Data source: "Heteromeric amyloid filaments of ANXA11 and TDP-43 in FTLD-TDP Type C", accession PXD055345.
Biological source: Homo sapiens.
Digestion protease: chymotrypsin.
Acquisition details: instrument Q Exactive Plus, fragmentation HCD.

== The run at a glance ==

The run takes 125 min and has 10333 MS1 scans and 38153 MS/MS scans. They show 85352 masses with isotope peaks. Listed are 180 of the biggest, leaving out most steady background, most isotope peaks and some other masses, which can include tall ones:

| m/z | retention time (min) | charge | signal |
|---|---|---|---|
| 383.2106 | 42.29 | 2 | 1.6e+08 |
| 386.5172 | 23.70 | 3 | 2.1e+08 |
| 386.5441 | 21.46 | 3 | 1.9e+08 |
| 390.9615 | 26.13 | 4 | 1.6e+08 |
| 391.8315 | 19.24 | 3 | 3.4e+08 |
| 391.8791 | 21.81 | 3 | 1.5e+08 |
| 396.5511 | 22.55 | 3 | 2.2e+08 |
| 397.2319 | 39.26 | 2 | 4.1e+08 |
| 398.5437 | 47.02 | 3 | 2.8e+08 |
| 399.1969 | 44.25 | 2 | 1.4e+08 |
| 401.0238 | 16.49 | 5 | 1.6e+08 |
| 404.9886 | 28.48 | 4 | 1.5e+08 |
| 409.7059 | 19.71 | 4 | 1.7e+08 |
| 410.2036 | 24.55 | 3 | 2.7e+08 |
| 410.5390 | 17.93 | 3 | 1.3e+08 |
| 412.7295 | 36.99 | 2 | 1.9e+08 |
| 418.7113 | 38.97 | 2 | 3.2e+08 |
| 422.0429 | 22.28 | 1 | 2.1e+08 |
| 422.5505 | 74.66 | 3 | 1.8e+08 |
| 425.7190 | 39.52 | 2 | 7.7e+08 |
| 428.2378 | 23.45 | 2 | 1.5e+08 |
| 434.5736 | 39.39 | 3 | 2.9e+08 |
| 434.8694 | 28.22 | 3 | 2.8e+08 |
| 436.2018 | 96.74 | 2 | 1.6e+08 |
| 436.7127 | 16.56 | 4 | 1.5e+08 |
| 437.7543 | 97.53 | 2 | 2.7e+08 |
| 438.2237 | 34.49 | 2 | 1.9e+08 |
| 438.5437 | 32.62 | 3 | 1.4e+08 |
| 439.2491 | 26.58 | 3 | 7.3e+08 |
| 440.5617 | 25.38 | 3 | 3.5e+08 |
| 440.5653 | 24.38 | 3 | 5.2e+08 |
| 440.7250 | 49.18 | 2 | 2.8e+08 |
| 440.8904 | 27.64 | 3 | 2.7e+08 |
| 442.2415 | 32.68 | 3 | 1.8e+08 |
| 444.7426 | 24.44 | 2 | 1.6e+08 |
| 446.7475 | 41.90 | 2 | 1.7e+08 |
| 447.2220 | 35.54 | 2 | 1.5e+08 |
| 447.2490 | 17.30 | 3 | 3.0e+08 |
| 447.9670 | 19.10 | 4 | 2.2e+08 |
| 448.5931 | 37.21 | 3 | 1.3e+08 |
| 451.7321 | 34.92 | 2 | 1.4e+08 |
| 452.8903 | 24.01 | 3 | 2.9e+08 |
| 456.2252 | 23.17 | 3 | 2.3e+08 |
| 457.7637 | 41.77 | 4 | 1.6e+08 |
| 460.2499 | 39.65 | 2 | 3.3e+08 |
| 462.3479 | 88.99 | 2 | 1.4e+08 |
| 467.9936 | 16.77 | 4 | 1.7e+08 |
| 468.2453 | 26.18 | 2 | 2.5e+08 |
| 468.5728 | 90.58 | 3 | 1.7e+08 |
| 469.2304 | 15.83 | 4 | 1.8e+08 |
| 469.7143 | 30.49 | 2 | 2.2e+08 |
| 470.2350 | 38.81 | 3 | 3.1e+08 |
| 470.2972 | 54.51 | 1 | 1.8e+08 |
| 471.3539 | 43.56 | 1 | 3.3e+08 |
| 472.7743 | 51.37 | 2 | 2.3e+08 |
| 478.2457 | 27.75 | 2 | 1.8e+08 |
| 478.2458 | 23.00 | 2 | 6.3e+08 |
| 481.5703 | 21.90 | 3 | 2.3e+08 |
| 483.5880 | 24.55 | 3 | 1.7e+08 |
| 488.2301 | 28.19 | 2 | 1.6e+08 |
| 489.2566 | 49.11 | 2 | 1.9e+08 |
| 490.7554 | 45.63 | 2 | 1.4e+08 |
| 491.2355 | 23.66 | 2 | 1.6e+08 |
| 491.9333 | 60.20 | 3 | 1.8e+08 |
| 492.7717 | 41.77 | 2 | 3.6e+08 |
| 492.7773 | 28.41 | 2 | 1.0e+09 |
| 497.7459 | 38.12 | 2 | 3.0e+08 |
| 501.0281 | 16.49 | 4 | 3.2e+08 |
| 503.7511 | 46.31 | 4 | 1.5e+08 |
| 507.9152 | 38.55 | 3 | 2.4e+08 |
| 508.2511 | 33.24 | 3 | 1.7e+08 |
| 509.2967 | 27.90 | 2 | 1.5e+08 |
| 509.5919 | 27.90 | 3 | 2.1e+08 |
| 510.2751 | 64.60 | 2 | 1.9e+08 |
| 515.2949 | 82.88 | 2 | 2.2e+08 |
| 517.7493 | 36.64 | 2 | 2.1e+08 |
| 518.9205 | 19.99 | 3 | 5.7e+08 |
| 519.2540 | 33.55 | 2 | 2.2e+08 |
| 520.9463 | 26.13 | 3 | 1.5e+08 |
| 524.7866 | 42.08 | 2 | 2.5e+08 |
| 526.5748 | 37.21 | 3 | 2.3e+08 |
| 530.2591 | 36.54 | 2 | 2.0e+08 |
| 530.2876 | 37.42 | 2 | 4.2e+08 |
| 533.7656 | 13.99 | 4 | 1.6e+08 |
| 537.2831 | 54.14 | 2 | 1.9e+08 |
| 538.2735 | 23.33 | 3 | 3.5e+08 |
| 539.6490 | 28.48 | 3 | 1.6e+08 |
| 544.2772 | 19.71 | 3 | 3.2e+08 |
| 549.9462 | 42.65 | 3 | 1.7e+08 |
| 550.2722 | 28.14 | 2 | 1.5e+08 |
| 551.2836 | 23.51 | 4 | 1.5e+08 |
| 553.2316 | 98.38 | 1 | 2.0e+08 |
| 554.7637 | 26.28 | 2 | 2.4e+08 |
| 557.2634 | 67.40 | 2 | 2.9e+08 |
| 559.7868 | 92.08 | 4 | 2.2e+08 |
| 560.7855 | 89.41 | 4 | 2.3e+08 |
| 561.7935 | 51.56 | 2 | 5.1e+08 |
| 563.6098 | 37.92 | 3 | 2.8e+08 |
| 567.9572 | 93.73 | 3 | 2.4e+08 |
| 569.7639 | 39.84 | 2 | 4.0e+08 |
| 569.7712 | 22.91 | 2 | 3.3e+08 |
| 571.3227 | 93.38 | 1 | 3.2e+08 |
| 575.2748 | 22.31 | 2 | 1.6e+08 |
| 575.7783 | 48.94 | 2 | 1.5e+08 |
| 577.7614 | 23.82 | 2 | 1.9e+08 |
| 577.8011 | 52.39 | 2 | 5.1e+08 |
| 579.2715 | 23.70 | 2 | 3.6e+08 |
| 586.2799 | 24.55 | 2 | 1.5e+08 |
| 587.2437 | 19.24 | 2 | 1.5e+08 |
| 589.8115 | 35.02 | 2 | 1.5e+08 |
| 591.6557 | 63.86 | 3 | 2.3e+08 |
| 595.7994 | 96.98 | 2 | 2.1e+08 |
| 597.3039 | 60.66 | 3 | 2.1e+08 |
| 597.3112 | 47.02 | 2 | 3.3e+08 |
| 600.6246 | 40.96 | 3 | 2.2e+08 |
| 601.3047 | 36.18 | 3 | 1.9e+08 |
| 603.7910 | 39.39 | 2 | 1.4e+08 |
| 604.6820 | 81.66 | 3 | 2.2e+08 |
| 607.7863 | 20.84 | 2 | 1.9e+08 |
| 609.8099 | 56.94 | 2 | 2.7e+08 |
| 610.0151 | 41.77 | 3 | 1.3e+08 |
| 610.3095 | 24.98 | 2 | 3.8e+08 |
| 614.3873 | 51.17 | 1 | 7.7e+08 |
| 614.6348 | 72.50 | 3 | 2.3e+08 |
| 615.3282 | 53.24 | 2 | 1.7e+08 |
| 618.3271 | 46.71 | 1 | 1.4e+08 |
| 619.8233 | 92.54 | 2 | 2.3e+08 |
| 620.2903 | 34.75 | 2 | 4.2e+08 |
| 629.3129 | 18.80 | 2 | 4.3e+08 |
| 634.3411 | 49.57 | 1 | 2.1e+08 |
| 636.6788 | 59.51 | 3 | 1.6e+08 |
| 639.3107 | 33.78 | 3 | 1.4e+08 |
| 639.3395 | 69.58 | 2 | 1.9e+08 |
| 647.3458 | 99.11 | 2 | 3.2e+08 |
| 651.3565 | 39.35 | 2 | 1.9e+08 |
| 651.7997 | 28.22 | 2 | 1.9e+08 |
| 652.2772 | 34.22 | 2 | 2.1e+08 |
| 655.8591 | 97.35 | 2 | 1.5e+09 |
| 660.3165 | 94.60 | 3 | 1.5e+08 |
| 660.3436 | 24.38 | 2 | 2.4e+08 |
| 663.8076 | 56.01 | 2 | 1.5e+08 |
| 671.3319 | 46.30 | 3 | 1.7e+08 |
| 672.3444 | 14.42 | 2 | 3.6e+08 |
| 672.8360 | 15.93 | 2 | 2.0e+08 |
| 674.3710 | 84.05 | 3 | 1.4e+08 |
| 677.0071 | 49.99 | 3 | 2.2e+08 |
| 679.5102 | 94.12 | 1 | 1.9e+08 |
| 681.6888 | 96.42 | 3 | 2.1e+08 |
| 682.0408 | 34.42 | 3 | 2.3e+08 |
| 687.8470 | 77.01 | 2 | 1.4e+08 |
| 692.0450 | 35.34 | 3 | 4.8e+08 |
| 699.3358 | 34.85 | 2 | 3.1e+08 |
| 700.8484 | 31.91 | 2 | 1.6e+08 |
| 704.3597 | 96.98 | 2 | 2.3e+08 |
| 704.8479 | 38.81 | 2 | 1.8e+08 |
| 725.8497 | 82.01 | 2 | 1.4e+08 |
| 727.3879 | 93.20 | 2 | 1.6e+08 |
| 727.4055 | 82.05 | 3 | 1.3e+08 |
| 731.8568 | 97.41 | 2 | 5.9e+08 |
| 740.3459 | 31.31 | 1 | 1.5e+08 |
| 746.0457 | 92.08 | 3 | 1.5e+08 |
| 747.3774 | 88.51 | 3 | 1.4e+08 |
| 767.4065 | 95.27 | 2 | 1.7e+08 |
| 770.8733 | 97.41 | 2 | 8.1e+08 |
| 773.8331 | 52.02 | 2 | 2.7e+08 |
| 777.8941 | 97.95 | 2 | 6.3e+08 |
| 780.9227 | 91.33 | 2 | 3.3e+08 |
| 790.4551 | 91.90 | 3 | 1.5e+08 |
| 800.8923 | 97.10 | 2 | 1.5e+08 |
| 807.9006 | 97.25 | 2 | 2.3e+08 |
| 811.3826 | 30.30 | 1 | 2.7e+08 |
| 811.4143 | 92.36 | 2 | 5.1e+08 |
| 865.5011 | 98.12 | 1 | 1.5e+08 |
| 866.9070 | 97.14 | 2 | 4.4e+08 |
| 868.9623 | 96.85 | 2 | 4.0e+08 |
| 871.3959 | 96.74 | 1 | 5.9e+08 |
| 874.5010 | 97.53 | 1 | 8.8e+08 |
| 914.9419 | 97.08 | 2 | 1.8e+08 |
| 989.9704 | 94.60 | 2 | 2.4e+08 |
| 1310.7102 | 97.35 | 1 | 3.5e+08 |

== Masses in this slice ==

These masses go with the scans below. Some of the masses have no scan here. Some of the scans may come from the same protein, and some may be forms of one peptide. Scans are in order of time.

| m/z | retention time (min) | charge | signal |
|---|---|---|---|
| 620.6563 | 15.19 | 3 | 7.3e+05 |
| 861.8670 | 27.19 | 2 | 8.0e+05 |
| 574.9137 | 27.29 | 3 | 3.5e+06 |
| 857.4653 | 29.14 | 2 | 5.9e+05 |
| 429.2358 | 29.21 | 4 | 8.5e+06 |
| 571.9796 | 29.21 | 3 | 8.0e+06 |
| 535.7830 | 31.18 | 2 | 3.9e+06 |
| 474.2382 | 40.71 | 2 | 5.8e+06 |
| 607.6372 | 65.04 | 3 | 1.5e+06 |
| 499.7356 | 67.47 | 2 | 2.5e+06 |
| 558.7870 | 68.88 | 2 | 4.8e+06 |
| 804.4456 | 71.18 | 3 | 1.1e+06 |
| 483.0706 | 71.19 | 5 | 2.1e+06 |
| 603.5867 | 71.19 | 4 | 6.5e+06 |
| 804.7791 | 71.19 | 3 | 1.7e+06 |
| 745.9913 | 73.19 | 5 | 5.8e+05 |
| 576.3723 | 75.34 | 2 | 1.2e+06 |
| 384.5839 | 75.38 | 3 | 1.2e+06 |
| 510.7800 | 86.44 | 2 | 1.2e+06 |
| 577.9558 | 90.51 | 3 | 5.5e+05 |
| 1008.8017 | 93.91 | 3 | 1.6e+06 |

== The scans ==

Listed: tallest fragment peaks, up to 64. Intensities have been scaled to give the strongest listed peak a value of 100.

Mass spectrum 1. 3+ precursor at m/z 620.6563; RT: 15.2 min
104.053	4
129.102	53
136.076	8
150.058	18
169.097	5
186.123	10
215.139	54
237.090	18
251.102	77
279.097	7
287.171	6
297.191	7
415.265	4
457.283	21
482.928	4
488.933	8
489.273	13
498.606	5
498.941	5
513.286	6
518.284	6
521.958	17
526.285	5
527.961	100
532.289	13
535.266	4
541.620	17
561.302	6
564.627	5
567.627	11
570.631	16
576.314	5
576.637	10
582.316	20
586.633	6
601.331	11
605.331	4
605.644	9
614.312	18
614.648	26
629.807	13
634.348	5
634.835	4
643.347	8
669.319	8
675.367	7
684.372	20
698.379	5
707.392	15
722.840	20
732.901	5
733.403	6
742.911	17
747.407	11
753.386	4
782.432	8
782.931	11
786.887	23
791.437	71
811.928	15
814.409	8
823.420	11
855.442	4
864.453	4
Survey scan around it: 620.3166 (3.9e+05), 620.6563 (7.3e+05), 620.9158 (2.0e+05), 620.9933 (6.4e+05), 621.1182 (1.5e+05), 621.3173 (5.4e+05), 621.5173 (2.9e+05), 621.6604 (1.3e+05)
Hits:
* DYPAKQEDKGRAKGTPV | high, 90%
From: Small ribosomal subunit protein mS34 (MRPS34, P82930)
Assignments:
* 215.139 = y2 +PV
* 457.283 = y9²⁺
* 643.347 = y12²⁺ +QED
* 707.392 = y13²⁺ +K
* 742.911 = y14²⁺ +A
* 791.437 = y15²⁺ +P
* 527.961 = y15³⁺
* 582.316 = y16³⁺ +Y
* 279.097 = b2 +DY
* 823.420 = b15²⁺
* 634.835 = y12-NH3²⁺
* 782.432 = y15-H2O²⁺
* 782.931 = y15-NH3²⁺
* 864.453 = y16-NH3²⁺
* 814.409 = b15-H2O²⁺
* 251.102 = a2
* 614.648 = parent-H2O³⁺
* 287.171 = internal-KGT
* 297.191 = internal-PAK
* 669.319 = internal-PAKQED
* 136.076 = immonium Y

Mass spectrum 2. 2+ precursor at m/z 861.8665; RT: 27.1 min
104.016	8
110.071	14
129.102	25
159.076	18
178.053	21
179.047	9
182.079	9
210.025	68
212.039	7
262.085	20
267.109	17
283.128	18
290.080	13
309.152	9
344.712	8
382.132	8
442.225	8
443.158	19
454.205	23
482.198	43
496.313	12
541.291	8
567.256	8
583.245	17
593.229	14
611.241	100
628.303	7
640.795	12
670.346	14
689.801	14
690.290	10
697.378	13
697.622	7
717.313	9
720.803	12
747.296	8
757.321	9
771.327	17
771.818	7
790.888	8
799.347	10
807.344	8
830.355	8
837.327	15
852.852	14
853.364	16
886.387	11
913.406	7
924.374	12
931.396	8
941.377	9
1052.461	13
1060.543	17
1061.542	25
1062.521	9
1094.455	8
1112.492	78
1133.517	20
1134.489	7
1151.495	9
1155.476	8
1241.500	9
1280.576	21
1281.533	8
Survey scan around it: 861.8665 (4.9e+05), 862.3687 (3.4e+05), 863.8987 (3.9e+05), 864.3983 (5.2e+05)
Hits:
* SAADHEPESKVEC(+57.02)TY | very high, 99%
From: Secernin-1 (SCRN1, Q12765)
Assignments:
* 182.079 = y1 +Y
* 283.128 = y2 +T
* 443.158 = y3 +C(+57.02)
* 886.387 = y7
* 1112.492 = y9 +PE
* 689.801 = y11²⁺ +HE
* 159.076 = b2 +SA
* 482.198 = b5 +ADH
* 611.241 = b6 +E
* 837.327 = b8 +PE
* 924.374 = b9 +S
* 1052.461 = b10 +K
* 1280.576 = b12 +VE
* 640.795 = b12²⁺
* 720.803 = b13²⁺ +C(+57.02)
* 771.327 = b14²⁺ +T
* 593.229 = b6-H2O
* 690.290 = b7-H2O
* 1133.517 = b11-H2O
* 1134.489 = b11-NH3
* 567.256 = b11-H2O²⁺
* 454.205 = a5
* 583.245 = a6
* 852.852 = parent-H2O²⁺
* 262.085 = internal-C(+57.02)T
* 267.109 = internal-HE
* 290.080 = internal-EC(+57.02)
* 382.132 = internal-DHE
* 110.071 = immonium H

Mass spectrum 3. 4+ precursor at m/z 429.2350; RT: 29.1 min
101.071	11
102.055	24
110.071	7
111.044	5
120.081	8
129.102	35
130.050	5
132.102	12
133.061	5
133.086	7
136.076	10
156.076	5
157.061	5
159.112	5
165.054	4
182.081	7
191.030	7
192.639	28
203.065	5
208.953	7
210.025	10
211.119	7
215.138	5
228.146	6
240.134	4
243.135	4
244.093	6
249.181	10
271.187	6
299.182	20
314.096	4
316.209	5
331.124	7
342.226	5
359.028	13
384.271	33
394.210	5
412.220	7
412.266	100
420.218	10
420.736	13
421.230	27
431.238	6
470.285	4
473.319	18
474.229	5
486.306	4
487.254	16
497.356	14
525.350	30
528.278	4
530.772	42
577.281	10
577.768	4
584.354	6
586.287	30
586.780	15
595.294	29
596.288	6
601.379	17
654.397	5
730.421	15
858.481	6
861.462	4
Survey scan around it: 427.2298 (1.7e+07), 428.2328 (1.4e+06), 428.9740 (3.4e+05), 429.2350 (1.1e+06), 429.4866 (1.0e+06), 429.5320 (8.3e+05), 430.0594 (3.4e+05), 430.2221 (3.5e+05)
Hits:
* ARAIIESDQEQGRKL | very high, 99%
From: Secernin-1 (SCRN1, Q12765)
Assignments:
* 132.102 = y1 +L
* 473.319 = y4 +GRK
* 601.379 = y5 +Q
* 730.421 = y6 +E
* 858.481 = y7 +Q
* 487.254 = y8²⁺ +D
* 530.772 = y9²⁺ +S
* 595.294 = y10²⁺ +E
* 228.146 = b2 +AR
* 299.182 = b3 +A
* 412.266 = b4 +I
* 525.350 = b5 +I
* 654.397 = b6 +E
* 528.278 = b14³⁺
* 584.354 = y5-NH3
* 420.736 = y7-H2O²⁺
* 421.230 = y7-NH3²⁺
* 586.287 = y10-H2O²⁺
* 586.780 = y10-NH3²⁺
* 211.119 = b2-NH3
* 420.218 = b8-NH3²⁺
* 271.187 = a3
* 384.271 = a4
* 497.356 = a5
* 203.065 = internal-SD
* 215.138 = internal-IE-CO
* 243.135 = internal-IE
* 244.093 = internal-DQ
* 331.124 = internal-SDQ
* 342.226 = internal-GRK
* 470.285 = internal-QGRK
* 101.071 = immonium Q
* 102.055 = immonium E

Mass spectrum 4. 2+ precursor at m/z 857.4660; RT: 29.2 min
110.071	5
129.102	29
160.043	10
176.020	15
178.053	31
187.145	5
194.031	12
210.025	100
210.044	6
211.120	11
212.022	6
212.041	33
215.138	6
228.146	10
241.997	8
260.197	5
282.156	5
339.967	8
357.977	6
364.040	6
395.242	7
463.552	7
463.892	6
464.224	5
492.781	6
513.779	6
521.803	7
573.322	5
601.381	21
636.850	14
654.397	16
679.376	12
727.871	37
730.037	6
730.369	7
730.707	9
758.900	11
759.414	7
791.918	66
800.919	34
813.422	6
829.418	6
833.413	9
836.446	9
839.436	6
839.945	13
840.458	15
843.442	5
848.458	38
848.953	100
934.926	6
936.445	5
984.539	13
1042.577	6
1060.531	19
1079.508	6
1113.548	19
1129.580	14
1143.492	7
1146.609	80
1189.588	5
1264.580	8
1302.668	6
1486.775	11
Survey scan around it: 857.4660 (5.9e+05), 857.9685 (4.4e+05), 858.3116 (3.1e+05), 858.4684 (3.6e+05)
The same neutral mass as scan 3, in a different charge state and at about the same time. The peaks in common include that scan's b2, b6 and y5.
Hits:
* ARAIIESDQEQGRKL | very high, 99%
From: Secernin-1 (SCRN1, Q12765)
Assignments:
* 260.197 = y2 +KL
* 601.381 = y5 +QGR
* 1060.531 = y9
* 1189.588 = y10 +E
* 1302.668 = y11 +I
* 1486.775 = y13 +AI
* 228.146 = b2 +AR
* 654.397 = b6
* 1113.548 = b10
* 727.871 = b13²⁺ +QGR
* 791.918 = b14²⁺ +K
* 840.458 = y7-H2O
* 813.422 = y14-NH3²⁺
* 211.120 = b2-NH3
* 282.156 = b3-NH3
* 395.242 = b4-NH3
* 839.436 = b8-NH3
* 848.458 = parent-H2O²⁺
* 848.953 = parent-NH3²⁺

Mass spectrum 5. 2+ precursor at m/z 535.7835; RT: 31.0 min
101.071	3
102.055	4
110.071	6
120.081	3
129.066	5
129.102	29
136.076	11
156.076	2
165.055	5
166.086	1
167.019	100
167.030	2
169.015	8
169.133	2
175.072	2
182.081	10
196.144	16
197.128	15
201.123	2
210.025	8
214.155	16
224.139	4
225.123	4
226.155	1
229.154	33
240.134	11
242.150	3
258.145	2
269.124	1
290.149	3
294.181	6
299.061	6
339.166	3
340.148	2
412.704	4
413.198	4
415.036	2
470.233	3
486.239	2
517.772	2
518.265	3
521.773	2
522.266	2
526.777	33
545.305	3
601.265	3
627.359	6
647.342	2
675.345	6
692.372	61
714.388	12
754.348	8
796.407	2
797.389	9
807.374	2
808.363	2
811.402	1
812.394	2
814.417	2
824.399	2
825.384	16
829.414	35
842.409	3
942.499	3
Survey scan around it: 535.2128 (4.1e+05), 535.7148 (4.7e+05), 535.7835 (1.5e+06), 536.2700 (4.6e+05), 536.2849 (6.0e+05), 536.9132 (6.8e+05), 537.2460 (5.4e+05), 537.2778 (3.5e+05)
Hits:
* QIDSGRNAPL | very high, 99%
From: Plasma membrane calcium-transporting ATPase 2 (ATP2B2, Q01814)
Assignments:
* 229.154 = y2 +PL
* 627.359 = y6
* 714.388 = y7 +S
* 829.414 = y8 +D
* 942.499 = y9 +I
* 242.150 = b2 +QI
* 842.409 = b8
* 470.233 = b9²⁺ +P
* 811.402 = y8-H2O
* 812.394 = y8-NH3
* 224.139 = b2-H2O
* 225.123 = b2-NH3
* 339.166 = b3-H2O
* 340.148 = b3-NH3
* 754.348 = b7-NH3
* 824.399 = b8-H2O
* 825.384 = b8-NH3
* 412.704 = b8-H2O²⁺
* 413.198 = b8-NH3²⁺
* 101.071 = a1
* 214.155 = a2
* 814.417 = a8
* 526.777 = parent-H2O²⁺

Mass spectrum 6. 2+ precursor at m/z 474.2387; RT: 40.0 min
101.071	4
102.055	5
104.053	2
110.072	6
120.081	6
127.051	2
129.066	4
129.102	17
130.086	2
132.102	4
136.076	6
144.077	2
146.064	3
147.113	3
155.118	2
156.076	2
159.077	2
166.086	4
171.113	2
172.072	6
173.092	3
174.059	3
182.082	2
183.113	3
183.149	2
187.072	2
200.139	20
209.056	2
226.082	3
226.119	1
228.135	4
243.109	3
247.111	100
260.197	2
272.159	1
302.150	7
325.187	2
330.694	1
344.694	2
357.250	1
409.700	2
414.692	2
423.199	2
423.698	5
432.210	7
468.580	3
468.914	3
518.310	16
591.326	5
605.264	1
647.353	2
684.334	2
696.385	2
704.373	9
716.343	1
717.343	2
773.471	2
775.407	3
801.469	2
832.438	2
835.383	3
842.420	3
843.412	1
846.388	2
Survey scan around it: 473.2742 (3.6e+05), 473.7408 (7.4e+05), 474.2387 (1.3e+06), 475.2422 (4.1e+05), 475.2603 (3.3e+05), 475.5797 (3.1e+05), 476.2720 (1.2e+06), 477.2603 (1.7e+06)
Hits:
* NGAGEPRVF with an M+1 precursor | high, 90%
From: Plasma membrane calcium-transporting ATPase 2 (ATP2B2, Q01814)
Assignments:
* 166.086 = y1 +F
* 518.310 = y4 +PRV
* 647.353 = y5 +E
* 704.373 = y6 +G
* 775.407 = y7 +A
* 832.438 = y8 +G
* 172.072 = b2 +NG
* 243.109 = b3 +A
* 226.082 = b3-NH3
* 144.077 = a2
* 102.055 = immonium E
* 120.081 = immonium F

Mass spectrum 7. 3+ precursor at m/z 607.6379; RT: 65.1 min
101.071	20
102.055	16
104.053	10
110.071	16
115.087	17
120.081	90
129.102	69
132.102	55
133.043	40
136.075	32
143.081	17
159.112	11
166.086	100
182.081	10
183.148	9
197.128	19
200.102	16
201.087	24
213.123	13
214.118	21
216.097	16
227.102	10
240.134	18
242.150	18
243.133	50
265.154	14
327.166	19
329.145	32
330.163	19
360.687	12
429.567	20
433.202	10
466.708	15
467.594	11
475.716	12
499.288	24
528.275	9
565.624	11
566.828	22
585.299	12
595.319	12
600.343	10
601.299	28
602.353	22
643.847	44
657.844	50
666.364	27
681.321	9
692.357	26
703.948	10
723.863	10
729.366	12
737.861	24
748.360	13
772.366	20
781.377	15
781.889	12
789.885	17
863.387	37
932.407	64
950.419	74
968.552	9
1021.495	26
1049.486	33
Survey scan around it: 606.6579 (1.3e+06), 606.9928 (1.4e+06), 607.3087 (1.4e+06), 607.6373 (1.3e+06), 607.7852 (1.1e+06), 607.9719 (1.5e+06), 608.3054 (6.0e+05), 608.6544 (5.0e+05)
Hits:
* AAEKVTEGVRC(+57.02)IC(+57.02)SQL | very high, 99%
From: Secernin-1 (SCRN1, Q12765)
Assignments:
* 132.102 = y1 +L
* 143.081 = b2 +AA
* 499.288 = b5 +EKV
* 601.299 = b11²⁺
* 657.844 = b12²⁺ +I
* 737.861 = b13²⁺ +C(+57.02)
* 781.377 = b14²⁺ +S
* 242.150 = y2-H2O
* 243.133 = y2-NH3
* 330.163 = y3-NH3
* 772.366 = b14-H2O²⁺
* 115.087 = a2
* 101.071 = immonium Q
* 102.055 = immonium E
* 133.043 = immonium C(cam)

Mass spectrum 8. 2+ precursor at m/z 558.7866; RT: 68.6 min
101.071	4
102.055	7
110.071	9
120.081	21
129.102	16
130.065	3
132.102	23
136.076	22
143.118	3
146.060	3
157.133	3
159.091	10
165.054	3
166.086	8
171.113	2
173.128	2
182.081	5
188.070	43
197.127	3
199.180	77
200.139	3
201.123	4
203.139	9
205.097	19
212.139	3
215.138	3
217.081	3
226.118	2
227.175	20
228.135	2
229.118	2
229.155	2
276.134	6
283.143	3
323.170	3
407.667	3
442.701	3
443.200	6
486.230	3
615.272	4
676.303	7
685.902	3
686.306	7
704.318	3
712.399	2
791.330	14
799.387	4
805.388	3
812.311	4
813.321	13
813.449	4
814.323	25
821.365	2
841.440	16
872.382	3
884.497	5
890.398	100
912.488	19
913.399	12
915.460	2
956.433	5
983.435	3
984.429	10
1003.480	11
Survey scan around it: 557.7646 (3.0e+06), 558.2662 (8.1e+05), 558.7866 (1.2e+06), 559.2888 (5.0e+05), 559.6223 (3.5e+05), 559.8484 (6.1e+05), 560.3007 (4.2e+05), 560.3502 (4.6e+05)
Hits:
* LIVDRDEAW | very high, 99%
From: Secernin-1 (SCRN1, Q12765)
Assignments:
* 205.097 = y1 +W
* 276.134 = y2 +A
* 676.303 = y5 +RDE
* 791.330 = y6 +D
* 890.398 = y7 +V
* 1003.480 = y8 +I
* 227.175 = b2 +LI
* 712.399 = b6
* 841.440 = b7 +E
* 872.382 = y7-H2O
* 199.180 = a2
* 813.449 = a7
* 486.230 = internal-VDRD
* 102.055 = immonium E
* 159.091 = immonium W

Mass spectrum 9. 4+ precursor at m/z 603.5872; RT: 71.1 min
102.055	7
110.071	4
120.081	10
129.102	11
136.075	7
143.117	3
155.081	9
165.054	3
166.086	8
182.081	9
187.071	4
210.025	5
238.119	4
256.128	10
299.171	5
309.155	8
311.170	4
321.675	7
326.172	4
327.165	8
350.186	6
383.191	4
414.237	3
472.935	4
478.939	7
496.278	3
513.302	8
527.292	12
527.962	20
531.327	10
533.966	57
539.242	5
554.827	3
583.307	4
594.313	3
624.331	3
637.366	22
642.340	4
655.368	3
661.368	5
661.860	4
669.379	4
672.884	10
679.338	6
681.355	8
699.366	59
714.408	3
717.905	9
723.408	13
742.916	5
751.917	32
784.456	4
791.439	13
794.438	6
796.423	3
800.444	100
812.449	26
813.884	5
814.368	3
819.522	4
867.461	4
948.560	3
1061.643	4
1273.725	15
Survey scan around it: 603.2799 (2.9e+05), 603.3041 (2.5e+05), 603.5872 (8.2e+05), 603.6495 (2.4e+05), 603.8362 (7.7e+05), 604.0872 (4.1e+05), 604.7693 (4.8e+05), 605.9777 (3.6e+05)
Hits:
* KTSPVEGLPGTAPDLEKRKQIF | very high, 99%
From: Plasma membrane calcium-transporting ATPase 2 (ATP2B2, Q01814)
Assignments:
* 166.086 = y1 +F
* 819.522 = y6
* 948.560 = y7 +E
* 1061.643 = y8 +L
* 531.327 = y8²⁺
* 1273.725 = y10 +PD
* 637.366 = y10²⁺
* 672.884 = y11²⁺ +A
* 723.408 = y12²⁺ +T
* 751.917 = y13²⁺ +G
* 800.444 = y14²⁺ +P
* 533.966 = y14³⁺
* 414.237 = b4
* 513.302 = b5 +V
* 642.340 = b6 +E
* 321.675 = b6²⁺
* 699.366 = b7 +G
* 350.186 = b7²⁺
* 812.449 = b8 +L
* 714.408 = y12-H2O²⁺
* 742.916 = y13-H2O²⁺
* 791.439 = y14-H2O²⁺
* 299.171 = b3-H2O
* 496.278 = b5-NH3
* 624.331 = b6-H2O
* 681.355 = b7-H2O
* 794.438 = b8-H2O
* 784.456 = a8
* 155.081 = internal-PG
* 187.071 = internal-EG
* 238.119 = internal-PGT-H2O
* 256.128 = internal-PGT
* 326.172 = internal-PVE
* 327.165 = internal-PGTA
* 383.191 = internal-PVEG
* 539.242 = internal-PGTAPD
* 583.307 = internal-PDLEK
* 102.055 = immonium E
* 120.081 = immonium F

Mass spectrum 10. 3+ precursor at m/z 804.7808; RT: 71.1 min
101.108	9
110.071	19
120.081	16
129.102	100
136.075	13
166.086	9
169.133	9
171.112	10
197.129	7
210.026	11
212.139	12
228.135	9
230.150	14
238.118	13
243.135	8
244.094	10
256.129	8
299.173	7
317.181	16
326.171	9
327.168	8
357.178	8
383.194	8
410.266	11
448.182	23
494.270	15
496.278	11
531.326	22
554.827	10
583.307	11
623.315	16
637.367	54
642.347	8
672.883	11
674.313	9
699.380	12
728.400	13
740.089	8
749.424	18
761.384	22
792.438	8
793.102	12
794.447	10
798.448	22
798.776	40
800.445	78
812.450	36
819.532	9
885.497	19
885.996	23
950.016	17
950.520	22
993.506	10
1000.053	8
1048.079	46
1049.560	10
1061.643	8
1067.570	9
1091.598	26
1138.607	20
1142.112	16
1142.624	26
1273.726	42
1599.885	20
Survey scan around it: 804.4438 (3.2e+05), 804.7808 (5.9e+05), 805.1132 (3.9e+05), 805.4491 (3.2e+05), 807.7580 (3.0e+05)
Hits:
* KTSPVEGLPGTAPDLEKRKQIF with an M+1 precursor | very high, 99%
From: Plasma membrane calcium-transporting ATPase 2 (ATP2B2, Q01814)
Assignments:
* 166.086 = y1 +F
* 410.266 = y6²⁺
* 1061.643 = y8 +LE
* 531.326 = y8²⁺
* 1273.726 = y10 +PD
* 637.367 = y10²⁺
* 672.883 = y11²⁺ +A
* 1599.885 = y14 +PGT
* 800.445 = y14²⁺
* 885.497 = y16²⁺ +GL
* 950.016 = y17²⁺ +E
* 1048.079 = y19²⁺ +PV
* 1091.598 = y20²⁺ +S
* 1142.112 = y21²⁺ +T
* 230.150 = b2 +KT
* 317.181 = b3 +S
* 642.347 = b6 +PVE
* 812.450 = b8 +GL
* 1067.570 = b11 +PGT
* 1138.607 = b12 +A
* 212.139 = b2-H2O
* 299.173 = b3-H2O
* 496.278 = b5-NH3
* 794.447 = b8-H2O
* 1049.560 = b11-H2O
* 101.108 = a1
* 798.448 = parent-H2O³⁺
* 798.776 = parent-NH3³⁺
* 169.133 = internal-PV-CO
* 171.112 = internal-GL
* 197.129 = internal-PV
* 238.118 = internal-PGT-H2O
* 243.135 = internal-LE
* 256.129 = internal-PGT
* 326.171 = internal-PVE
* 327.168 = internal-PGTA
* 383.194 = internal-PVEG
* 583.307 = internal-PDLEK
* 120.081 = immonium F
* 885.996 = y16²⁺ M+1
* 950.520 = y17²⁺ M+1
* 1142.624 = y21²⁺ M+1

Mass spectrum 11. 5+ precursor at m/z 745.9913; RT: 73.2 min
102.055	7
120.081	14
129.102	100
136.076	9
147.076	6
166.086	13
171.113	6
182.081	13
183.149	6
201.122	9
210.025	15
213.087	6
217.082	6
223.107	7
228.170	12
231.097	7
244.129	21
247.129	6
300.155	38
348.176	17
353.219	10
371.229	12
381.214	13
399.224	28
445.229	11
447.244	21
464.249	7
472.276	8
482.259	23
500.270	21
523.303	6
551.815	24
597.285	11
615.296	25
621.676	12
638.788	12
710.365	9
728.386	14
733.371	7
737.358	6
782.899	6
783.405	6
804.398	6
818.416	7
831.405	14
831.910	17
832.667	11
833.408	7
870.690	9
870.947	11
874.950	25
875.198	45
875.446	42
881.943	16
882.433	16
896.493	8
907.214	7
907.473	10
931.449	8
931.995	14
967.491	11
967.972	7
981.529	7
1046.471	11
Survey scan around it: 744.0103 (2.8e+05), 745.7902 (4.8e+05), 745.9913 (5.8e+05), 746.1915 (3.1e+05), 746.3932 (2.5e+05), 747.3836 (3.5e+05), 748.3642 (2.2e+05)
Hits:
* VKGIIDSTHTEQRQVVAVTGDGTNDGPALKKADVGF with an M+2 precursor | high, 85%
* another sequence or form | very low, 15%
From: Plasma membrane calcium-transporting ATPase 2 (ATP2B2, Q01814)
Assignments:
* 166.086 = y1 +F
* 223.107 = y2 +G
* 523.303 = y10²⁺
* 551.815 = y11²⁺ +G
* 831.405 = y17²⁺
* 881.943 = y18²⁺ +T
* 228.170 = b2 +VK
* 896.493 = b16²⁺
* 931.995 = b17²⁺ +A
* 621.676 = b17³⁺
* 981.529 = b18²⁺ +V
* 399.224 = b8-NH3²⁺
* 102.055 = immonium E
* 120.081 = immonium F
* 831.910 = y17²⁺ M+1

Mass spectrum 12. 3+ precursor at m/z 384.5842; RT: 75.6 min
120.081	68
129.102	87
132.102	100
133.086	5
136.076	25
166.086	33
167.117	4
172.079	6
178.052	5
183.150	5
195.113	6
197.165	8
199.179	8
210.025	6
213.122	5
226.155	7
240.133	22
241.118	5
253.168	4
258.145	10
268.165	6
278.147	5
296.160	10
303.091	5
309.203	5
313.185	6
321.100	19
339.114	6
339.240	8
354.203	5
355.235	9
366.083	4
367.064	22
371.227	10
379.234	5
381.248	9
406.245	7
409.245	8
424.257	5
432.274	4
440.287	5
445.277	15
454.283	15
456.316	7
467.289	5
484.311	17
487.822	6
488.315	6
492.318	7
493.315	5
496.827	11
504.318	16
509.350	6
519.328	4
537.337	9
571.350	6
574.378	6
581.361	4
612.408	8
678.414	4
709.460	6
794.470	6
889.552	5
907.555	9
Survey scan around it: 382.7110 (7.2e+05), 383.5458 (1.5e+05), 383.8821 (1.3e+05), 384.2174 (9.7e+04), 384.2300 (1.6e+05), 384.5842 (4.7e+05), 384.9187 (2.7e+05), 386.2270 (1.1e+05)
Hits:
* KELIKPPTIL | very high, 99%
From: AP-3 complex subunit mu-1 (AP3M1, Q9Y2T2) (or a close relative)
Assignments:
* 132.102 = y1 +L
* 258.145 = b2 +KE
* 371.227 = b3 +L
* 484.311 = b4 +I
* 612.408 = b5 +K
* 709.460 = b6 +P
* 355.235 = b6²⁺
* 907.555 = b8 +PT
* 454.283 = b8²⁺
* 240.133 = b2-H2O
* 241.118 = b2-NH3
* 354.203 = b3-NH3
* 467.289 = b4-NH3
* 889.552 = b8-H2O
* 445.277 = b8-H2O²⁺
* 456.316 = a4
* 296.160 = internal-PPT
* 339.240 = internal-IKP
* 409.245 = internal-PPTI
* 424.257 = internal-KPPT

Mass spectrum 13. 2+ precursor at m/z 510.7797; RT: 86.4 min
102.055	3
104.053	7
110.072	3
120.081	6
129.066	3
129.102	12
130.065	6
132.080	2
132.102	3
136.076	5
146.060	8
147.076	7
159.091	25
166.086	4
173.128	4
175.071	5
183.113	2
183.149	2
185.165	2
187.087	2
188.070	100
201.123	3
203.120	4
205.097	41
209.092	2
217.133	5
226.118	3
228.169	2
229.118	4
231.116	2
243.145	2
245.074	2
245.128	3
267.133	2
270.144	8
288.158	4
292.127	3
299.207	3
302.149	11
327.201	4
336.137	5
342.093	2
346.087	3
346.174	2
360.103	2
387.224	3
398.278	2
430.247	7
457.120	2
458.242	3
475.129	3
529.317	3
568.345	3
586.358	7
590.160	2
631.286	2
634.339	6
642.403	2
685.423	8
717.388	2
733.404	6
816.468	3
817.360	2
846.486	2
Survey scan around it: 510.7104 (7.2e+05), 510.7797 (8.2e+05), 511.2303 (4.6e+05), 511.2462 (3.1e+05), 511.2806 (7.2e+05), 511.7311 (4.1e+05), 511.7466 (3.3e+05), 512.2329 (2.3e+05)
Hits:
* SSIVKAVMW | very high, 99%
From: Plasma membrane calcium-transporting ATPase 2 (ATP2B2, Q01814)
Assignments:
* 205.097 = y1 +W
* 336.137 = y2 +M
* 634.339 = y5 +KAV
* 733.404 = y6 +V
* 846.486 = y7 +I
* 175.071 = b2 +SS
* 288.158 = b3 +I
* 387.224 = b4 +V
* 586.358 = b6 +KA
* 685.423 = b7 +V
* 816.468 = b8 +M
* 187.087 = y1-H2O
* 270.144 = b3-H2O
* 568.345 = b6-H2O
* 147.076 = a2
* 299.207 = internal-VKA
* 398.278 = internal-VKAV
* 430.247 = internal-KAVM
* 104.053 = immonium M
* 159.091 = immonium W

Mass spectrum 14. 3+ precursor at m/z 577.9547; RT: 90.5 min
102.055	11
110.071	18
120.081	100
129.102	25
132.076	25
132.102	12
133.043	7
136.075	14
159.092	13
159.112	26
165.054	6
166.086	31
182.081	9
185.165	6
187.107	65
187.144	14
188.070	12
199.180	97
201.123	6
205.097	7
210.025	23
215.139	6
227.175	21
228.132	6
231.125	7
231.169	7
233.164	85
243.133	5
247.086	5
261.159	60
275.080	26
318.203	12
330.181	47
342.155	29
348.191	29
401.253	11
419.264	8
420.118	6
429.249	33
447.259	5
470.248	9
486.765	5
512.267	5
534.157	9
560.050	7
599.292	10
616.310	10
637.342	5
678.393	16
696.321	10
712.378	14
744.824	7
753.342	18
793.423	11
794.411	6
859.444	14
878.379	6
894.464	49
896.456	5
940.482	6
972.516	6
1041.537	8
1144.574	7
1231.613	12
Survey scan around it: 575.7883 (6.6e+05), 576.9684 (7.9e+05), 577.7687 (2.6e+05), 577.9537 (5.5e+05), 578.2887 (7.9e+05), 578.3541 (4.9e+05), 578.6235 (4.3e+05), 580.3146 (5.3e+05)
Hits:
* LINC(+57.02)SGDIFLEKHW | very high, 99%
From: AP-3 complex subunit mu-1 (AP3M1, Q9Y2T2)
Assignments:
* 205.097 = y1 +W
* 342.155 = y2 +H
* 470.248 = y3 +K
* 599.292 = y4 +E
* 712.378 = y5 +L
* 859.444 = y6 +F
* 972.516 = y7 +I
* 486.765 = y7²⁺
* 1144.574 = y9 +GD
* 1231.613 = y10 +S
* 616.310 = y10²⁺
* 696.321 = y11²⁺ +C(+57.02)
* 753.342 = y12²⁺ +N
* 227.175 = b2 +LI
* 744.824 = y12-NH3²⁺
* 199.180 = a2
* 420.118 = internal-C(+57.02)SGD
* 102.055 = immonium E
* 110.071 = immonium H
* 120.081 = immonium F
* 133.043 = immonium C(cam)
* 159.092 = immonium W

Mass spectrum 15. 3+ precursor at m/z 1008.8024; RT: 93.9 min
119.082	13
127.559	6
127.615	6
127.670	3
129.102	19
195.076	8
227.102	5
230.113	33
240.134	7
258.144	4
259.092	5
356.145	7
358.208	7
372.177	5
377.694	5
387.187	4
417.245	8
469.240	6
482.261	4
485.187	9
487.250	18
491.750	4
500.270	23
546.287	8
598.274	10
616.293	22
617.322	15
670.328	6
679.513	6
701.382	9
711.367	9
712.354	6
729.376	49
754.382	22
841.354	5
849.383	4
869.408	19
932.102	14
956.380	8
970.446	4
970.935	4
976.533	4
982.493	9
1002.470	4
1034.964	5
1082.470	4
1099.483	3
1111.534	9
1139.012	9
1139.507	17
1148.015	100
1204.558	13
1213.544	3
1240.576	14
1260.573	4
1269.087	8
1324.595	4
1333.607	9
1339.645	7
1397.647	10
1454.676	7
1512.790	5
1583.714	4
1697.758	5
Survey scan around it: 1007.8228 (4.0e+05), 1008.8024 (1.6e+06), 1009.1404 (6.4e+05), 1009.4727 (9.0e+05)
Hits:
* TQKEEIPEEELNEDVEEIDHAEREL with an M+1 precursor | very high, 99%
From: Plasma membrane calcium-transporting ATPase 2 (ATP2B2, Q01814)
Assignments:
* 417.245 = y3 +REL
* 546.287 = y4 +E
* 617.322 = y5 +A
* 754.382 = y6 +H
* 377.694 = y6²⁺
* 869.408 = y7 +D
* 982.493 = y8 +I
* 491.750 = y8²⁺
* 1111.534 = y9 +E
* 1240.576 = y10 +E
* 1339.645 = y11 +V
* 670.328 = y11²⁺
* 1454.676 = y12 +D
* 1583.714 = y13 +E
* 1697.758 = y14 +N
* 849.383 = y14²⁺
* 970.446 = y16²⁺ +EL
* 1034.964 = y17²⁺ +E
* 1099.483 = y18²⁺ +E
* 1148.015 = y19²⁺ +P
* 1204.558 = y20²⁺ +I
* 1269.087 = y21²⁺ +E
* 1333.607 = y22²⁺ +E
* 1397.647 = y23²⁺ +K
* 932.102 = y23³⁺
* 230.113 = b2 +TQ
* 358.208 = b3 +K
* 487.250 = b4 +E
* 616.293 = b5 +E
* 729.376 = b6 +I
* 1139.012 = y19-H2O²⁺
* 1139.507 = y19-NH3²⁺
* 1260.573 = y21-NH3²⁺
* 1324.595 = y22-H2O²⁺
* 469.240 = b4-H2O
* 711.367 = b6-H2O
* 712.354 = b6-NH3
* 701.382 = a6
* 1002.470 = parent-H2O³⁺
* 227.102 = internal-PE
* 240.134 = internal-KE-H2O
* 258.144 = internal-KE
* 259.092 = internal-EE
* 356.145 = internal-PEE
* 372.177 = internal-EEI
* 387.187 = internal-KEE
* 485.187 = internal-PEEE
* 500.270 = internal-KEEI
* 598.274 = internal-PEEEL

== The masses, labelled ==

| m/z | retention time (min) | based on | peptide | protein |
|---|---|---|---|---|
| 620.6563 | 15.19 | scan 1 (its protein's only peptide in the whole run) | DYPAKQEDKGRAKGTPV | MRPS34 (rests on one peptide) |
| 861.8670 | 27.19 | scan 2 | SAADHEPESKVEC(+57.02)TY | SCRN1 |
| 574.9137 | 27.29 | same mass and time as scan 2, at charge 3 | SAADHEPESKVEC(+57.02)TY | SCRN1 |
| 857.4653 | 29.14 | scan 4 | ARAIIESDQEQGRKL | SCRN1 |
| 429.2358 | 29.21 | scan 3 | ARAIIESDQEQGRKL | SCRN1 |
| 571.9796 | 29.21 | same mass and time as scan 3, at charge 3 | ARAIIESDQEQGRKL | SCRN1 |
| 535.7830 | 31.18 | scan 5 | QIDSGRNAPL | ATP2B2 |
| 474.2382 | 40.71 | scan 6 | NGAGEPRVF with an M+1 precursor | ATP2B2 |
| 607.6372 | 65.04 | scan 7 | AAEKVTEGVRC(+57.02)IC(+57.02)SQL | SCRN1 |
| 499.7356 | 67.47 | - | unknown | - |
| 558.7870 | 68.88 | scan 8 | LIVDRDEAW | SCRN1 |
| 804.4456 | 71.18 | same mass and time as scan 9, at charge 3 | KTSPVEGLPGTAPDLEKRKQIF | ATP2B2 |
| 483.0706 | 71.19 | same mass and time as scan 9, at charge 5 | KTSPVEGLPGTAPDLEKRKQIF | ATP2B2 |
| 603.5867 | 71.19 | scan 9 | KTSPVEGLPGTAPDLEKRKQIF | ATP2B2 |
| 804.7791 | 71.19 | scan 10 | KTSPVEGLPGTAPDLEKRKQIF with an M+1 precursor | ATP2B2 |
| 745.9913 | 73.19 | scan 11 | VKGIIDSTHTEQRQVVAVTGDGTNDGPALKKADVGF with an M+2 precursor | ATP2B2 |
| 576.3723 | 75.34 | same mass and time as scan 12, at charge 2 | KELIKPPTIL | AP3M1 (or a close relative) |
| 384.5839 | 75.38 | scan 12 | KELIKPPTIL | AP3M1 (or a close relative) |
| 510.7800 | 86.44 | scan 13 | SSIVKAVMW | ATP2B2 |
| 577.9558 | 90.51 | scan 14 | LINC(+57.02)SGDIFLEKHW | AP3M1 |
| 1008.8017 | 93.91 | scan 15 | TQKEEIPEEELNEDVEEIDHAEREL with an M+1 precursor | ATP2B2 |

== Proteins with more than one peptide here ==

- Scans 2, 3, 4, 7 and 8: 4 peptides of Secernin-1 (SCRN1, Q12765). These scans cover residues 42-56, 158-166, 176-191 and 354-368 of its 414 residues.
- Scans 5, 6, 9, 10, 11, 13 and 15: 6 peptides of Plasma membrane calcium-transporting ATPase 2 (ATP2B2, Q01814). These scans cover residues 61-82, 640-648, 800-835, 859-867, 978-987 and 1099-1123 of its 1243 residues.
- Scans 12 and 14: 2 peptides of AP-3 complex subunit mu-1 (AP3M1, Q9Y2T2). These scans cover residues 7-20 and 131-140 of its 418 residues. 1 of the peptides could also come from a close relative.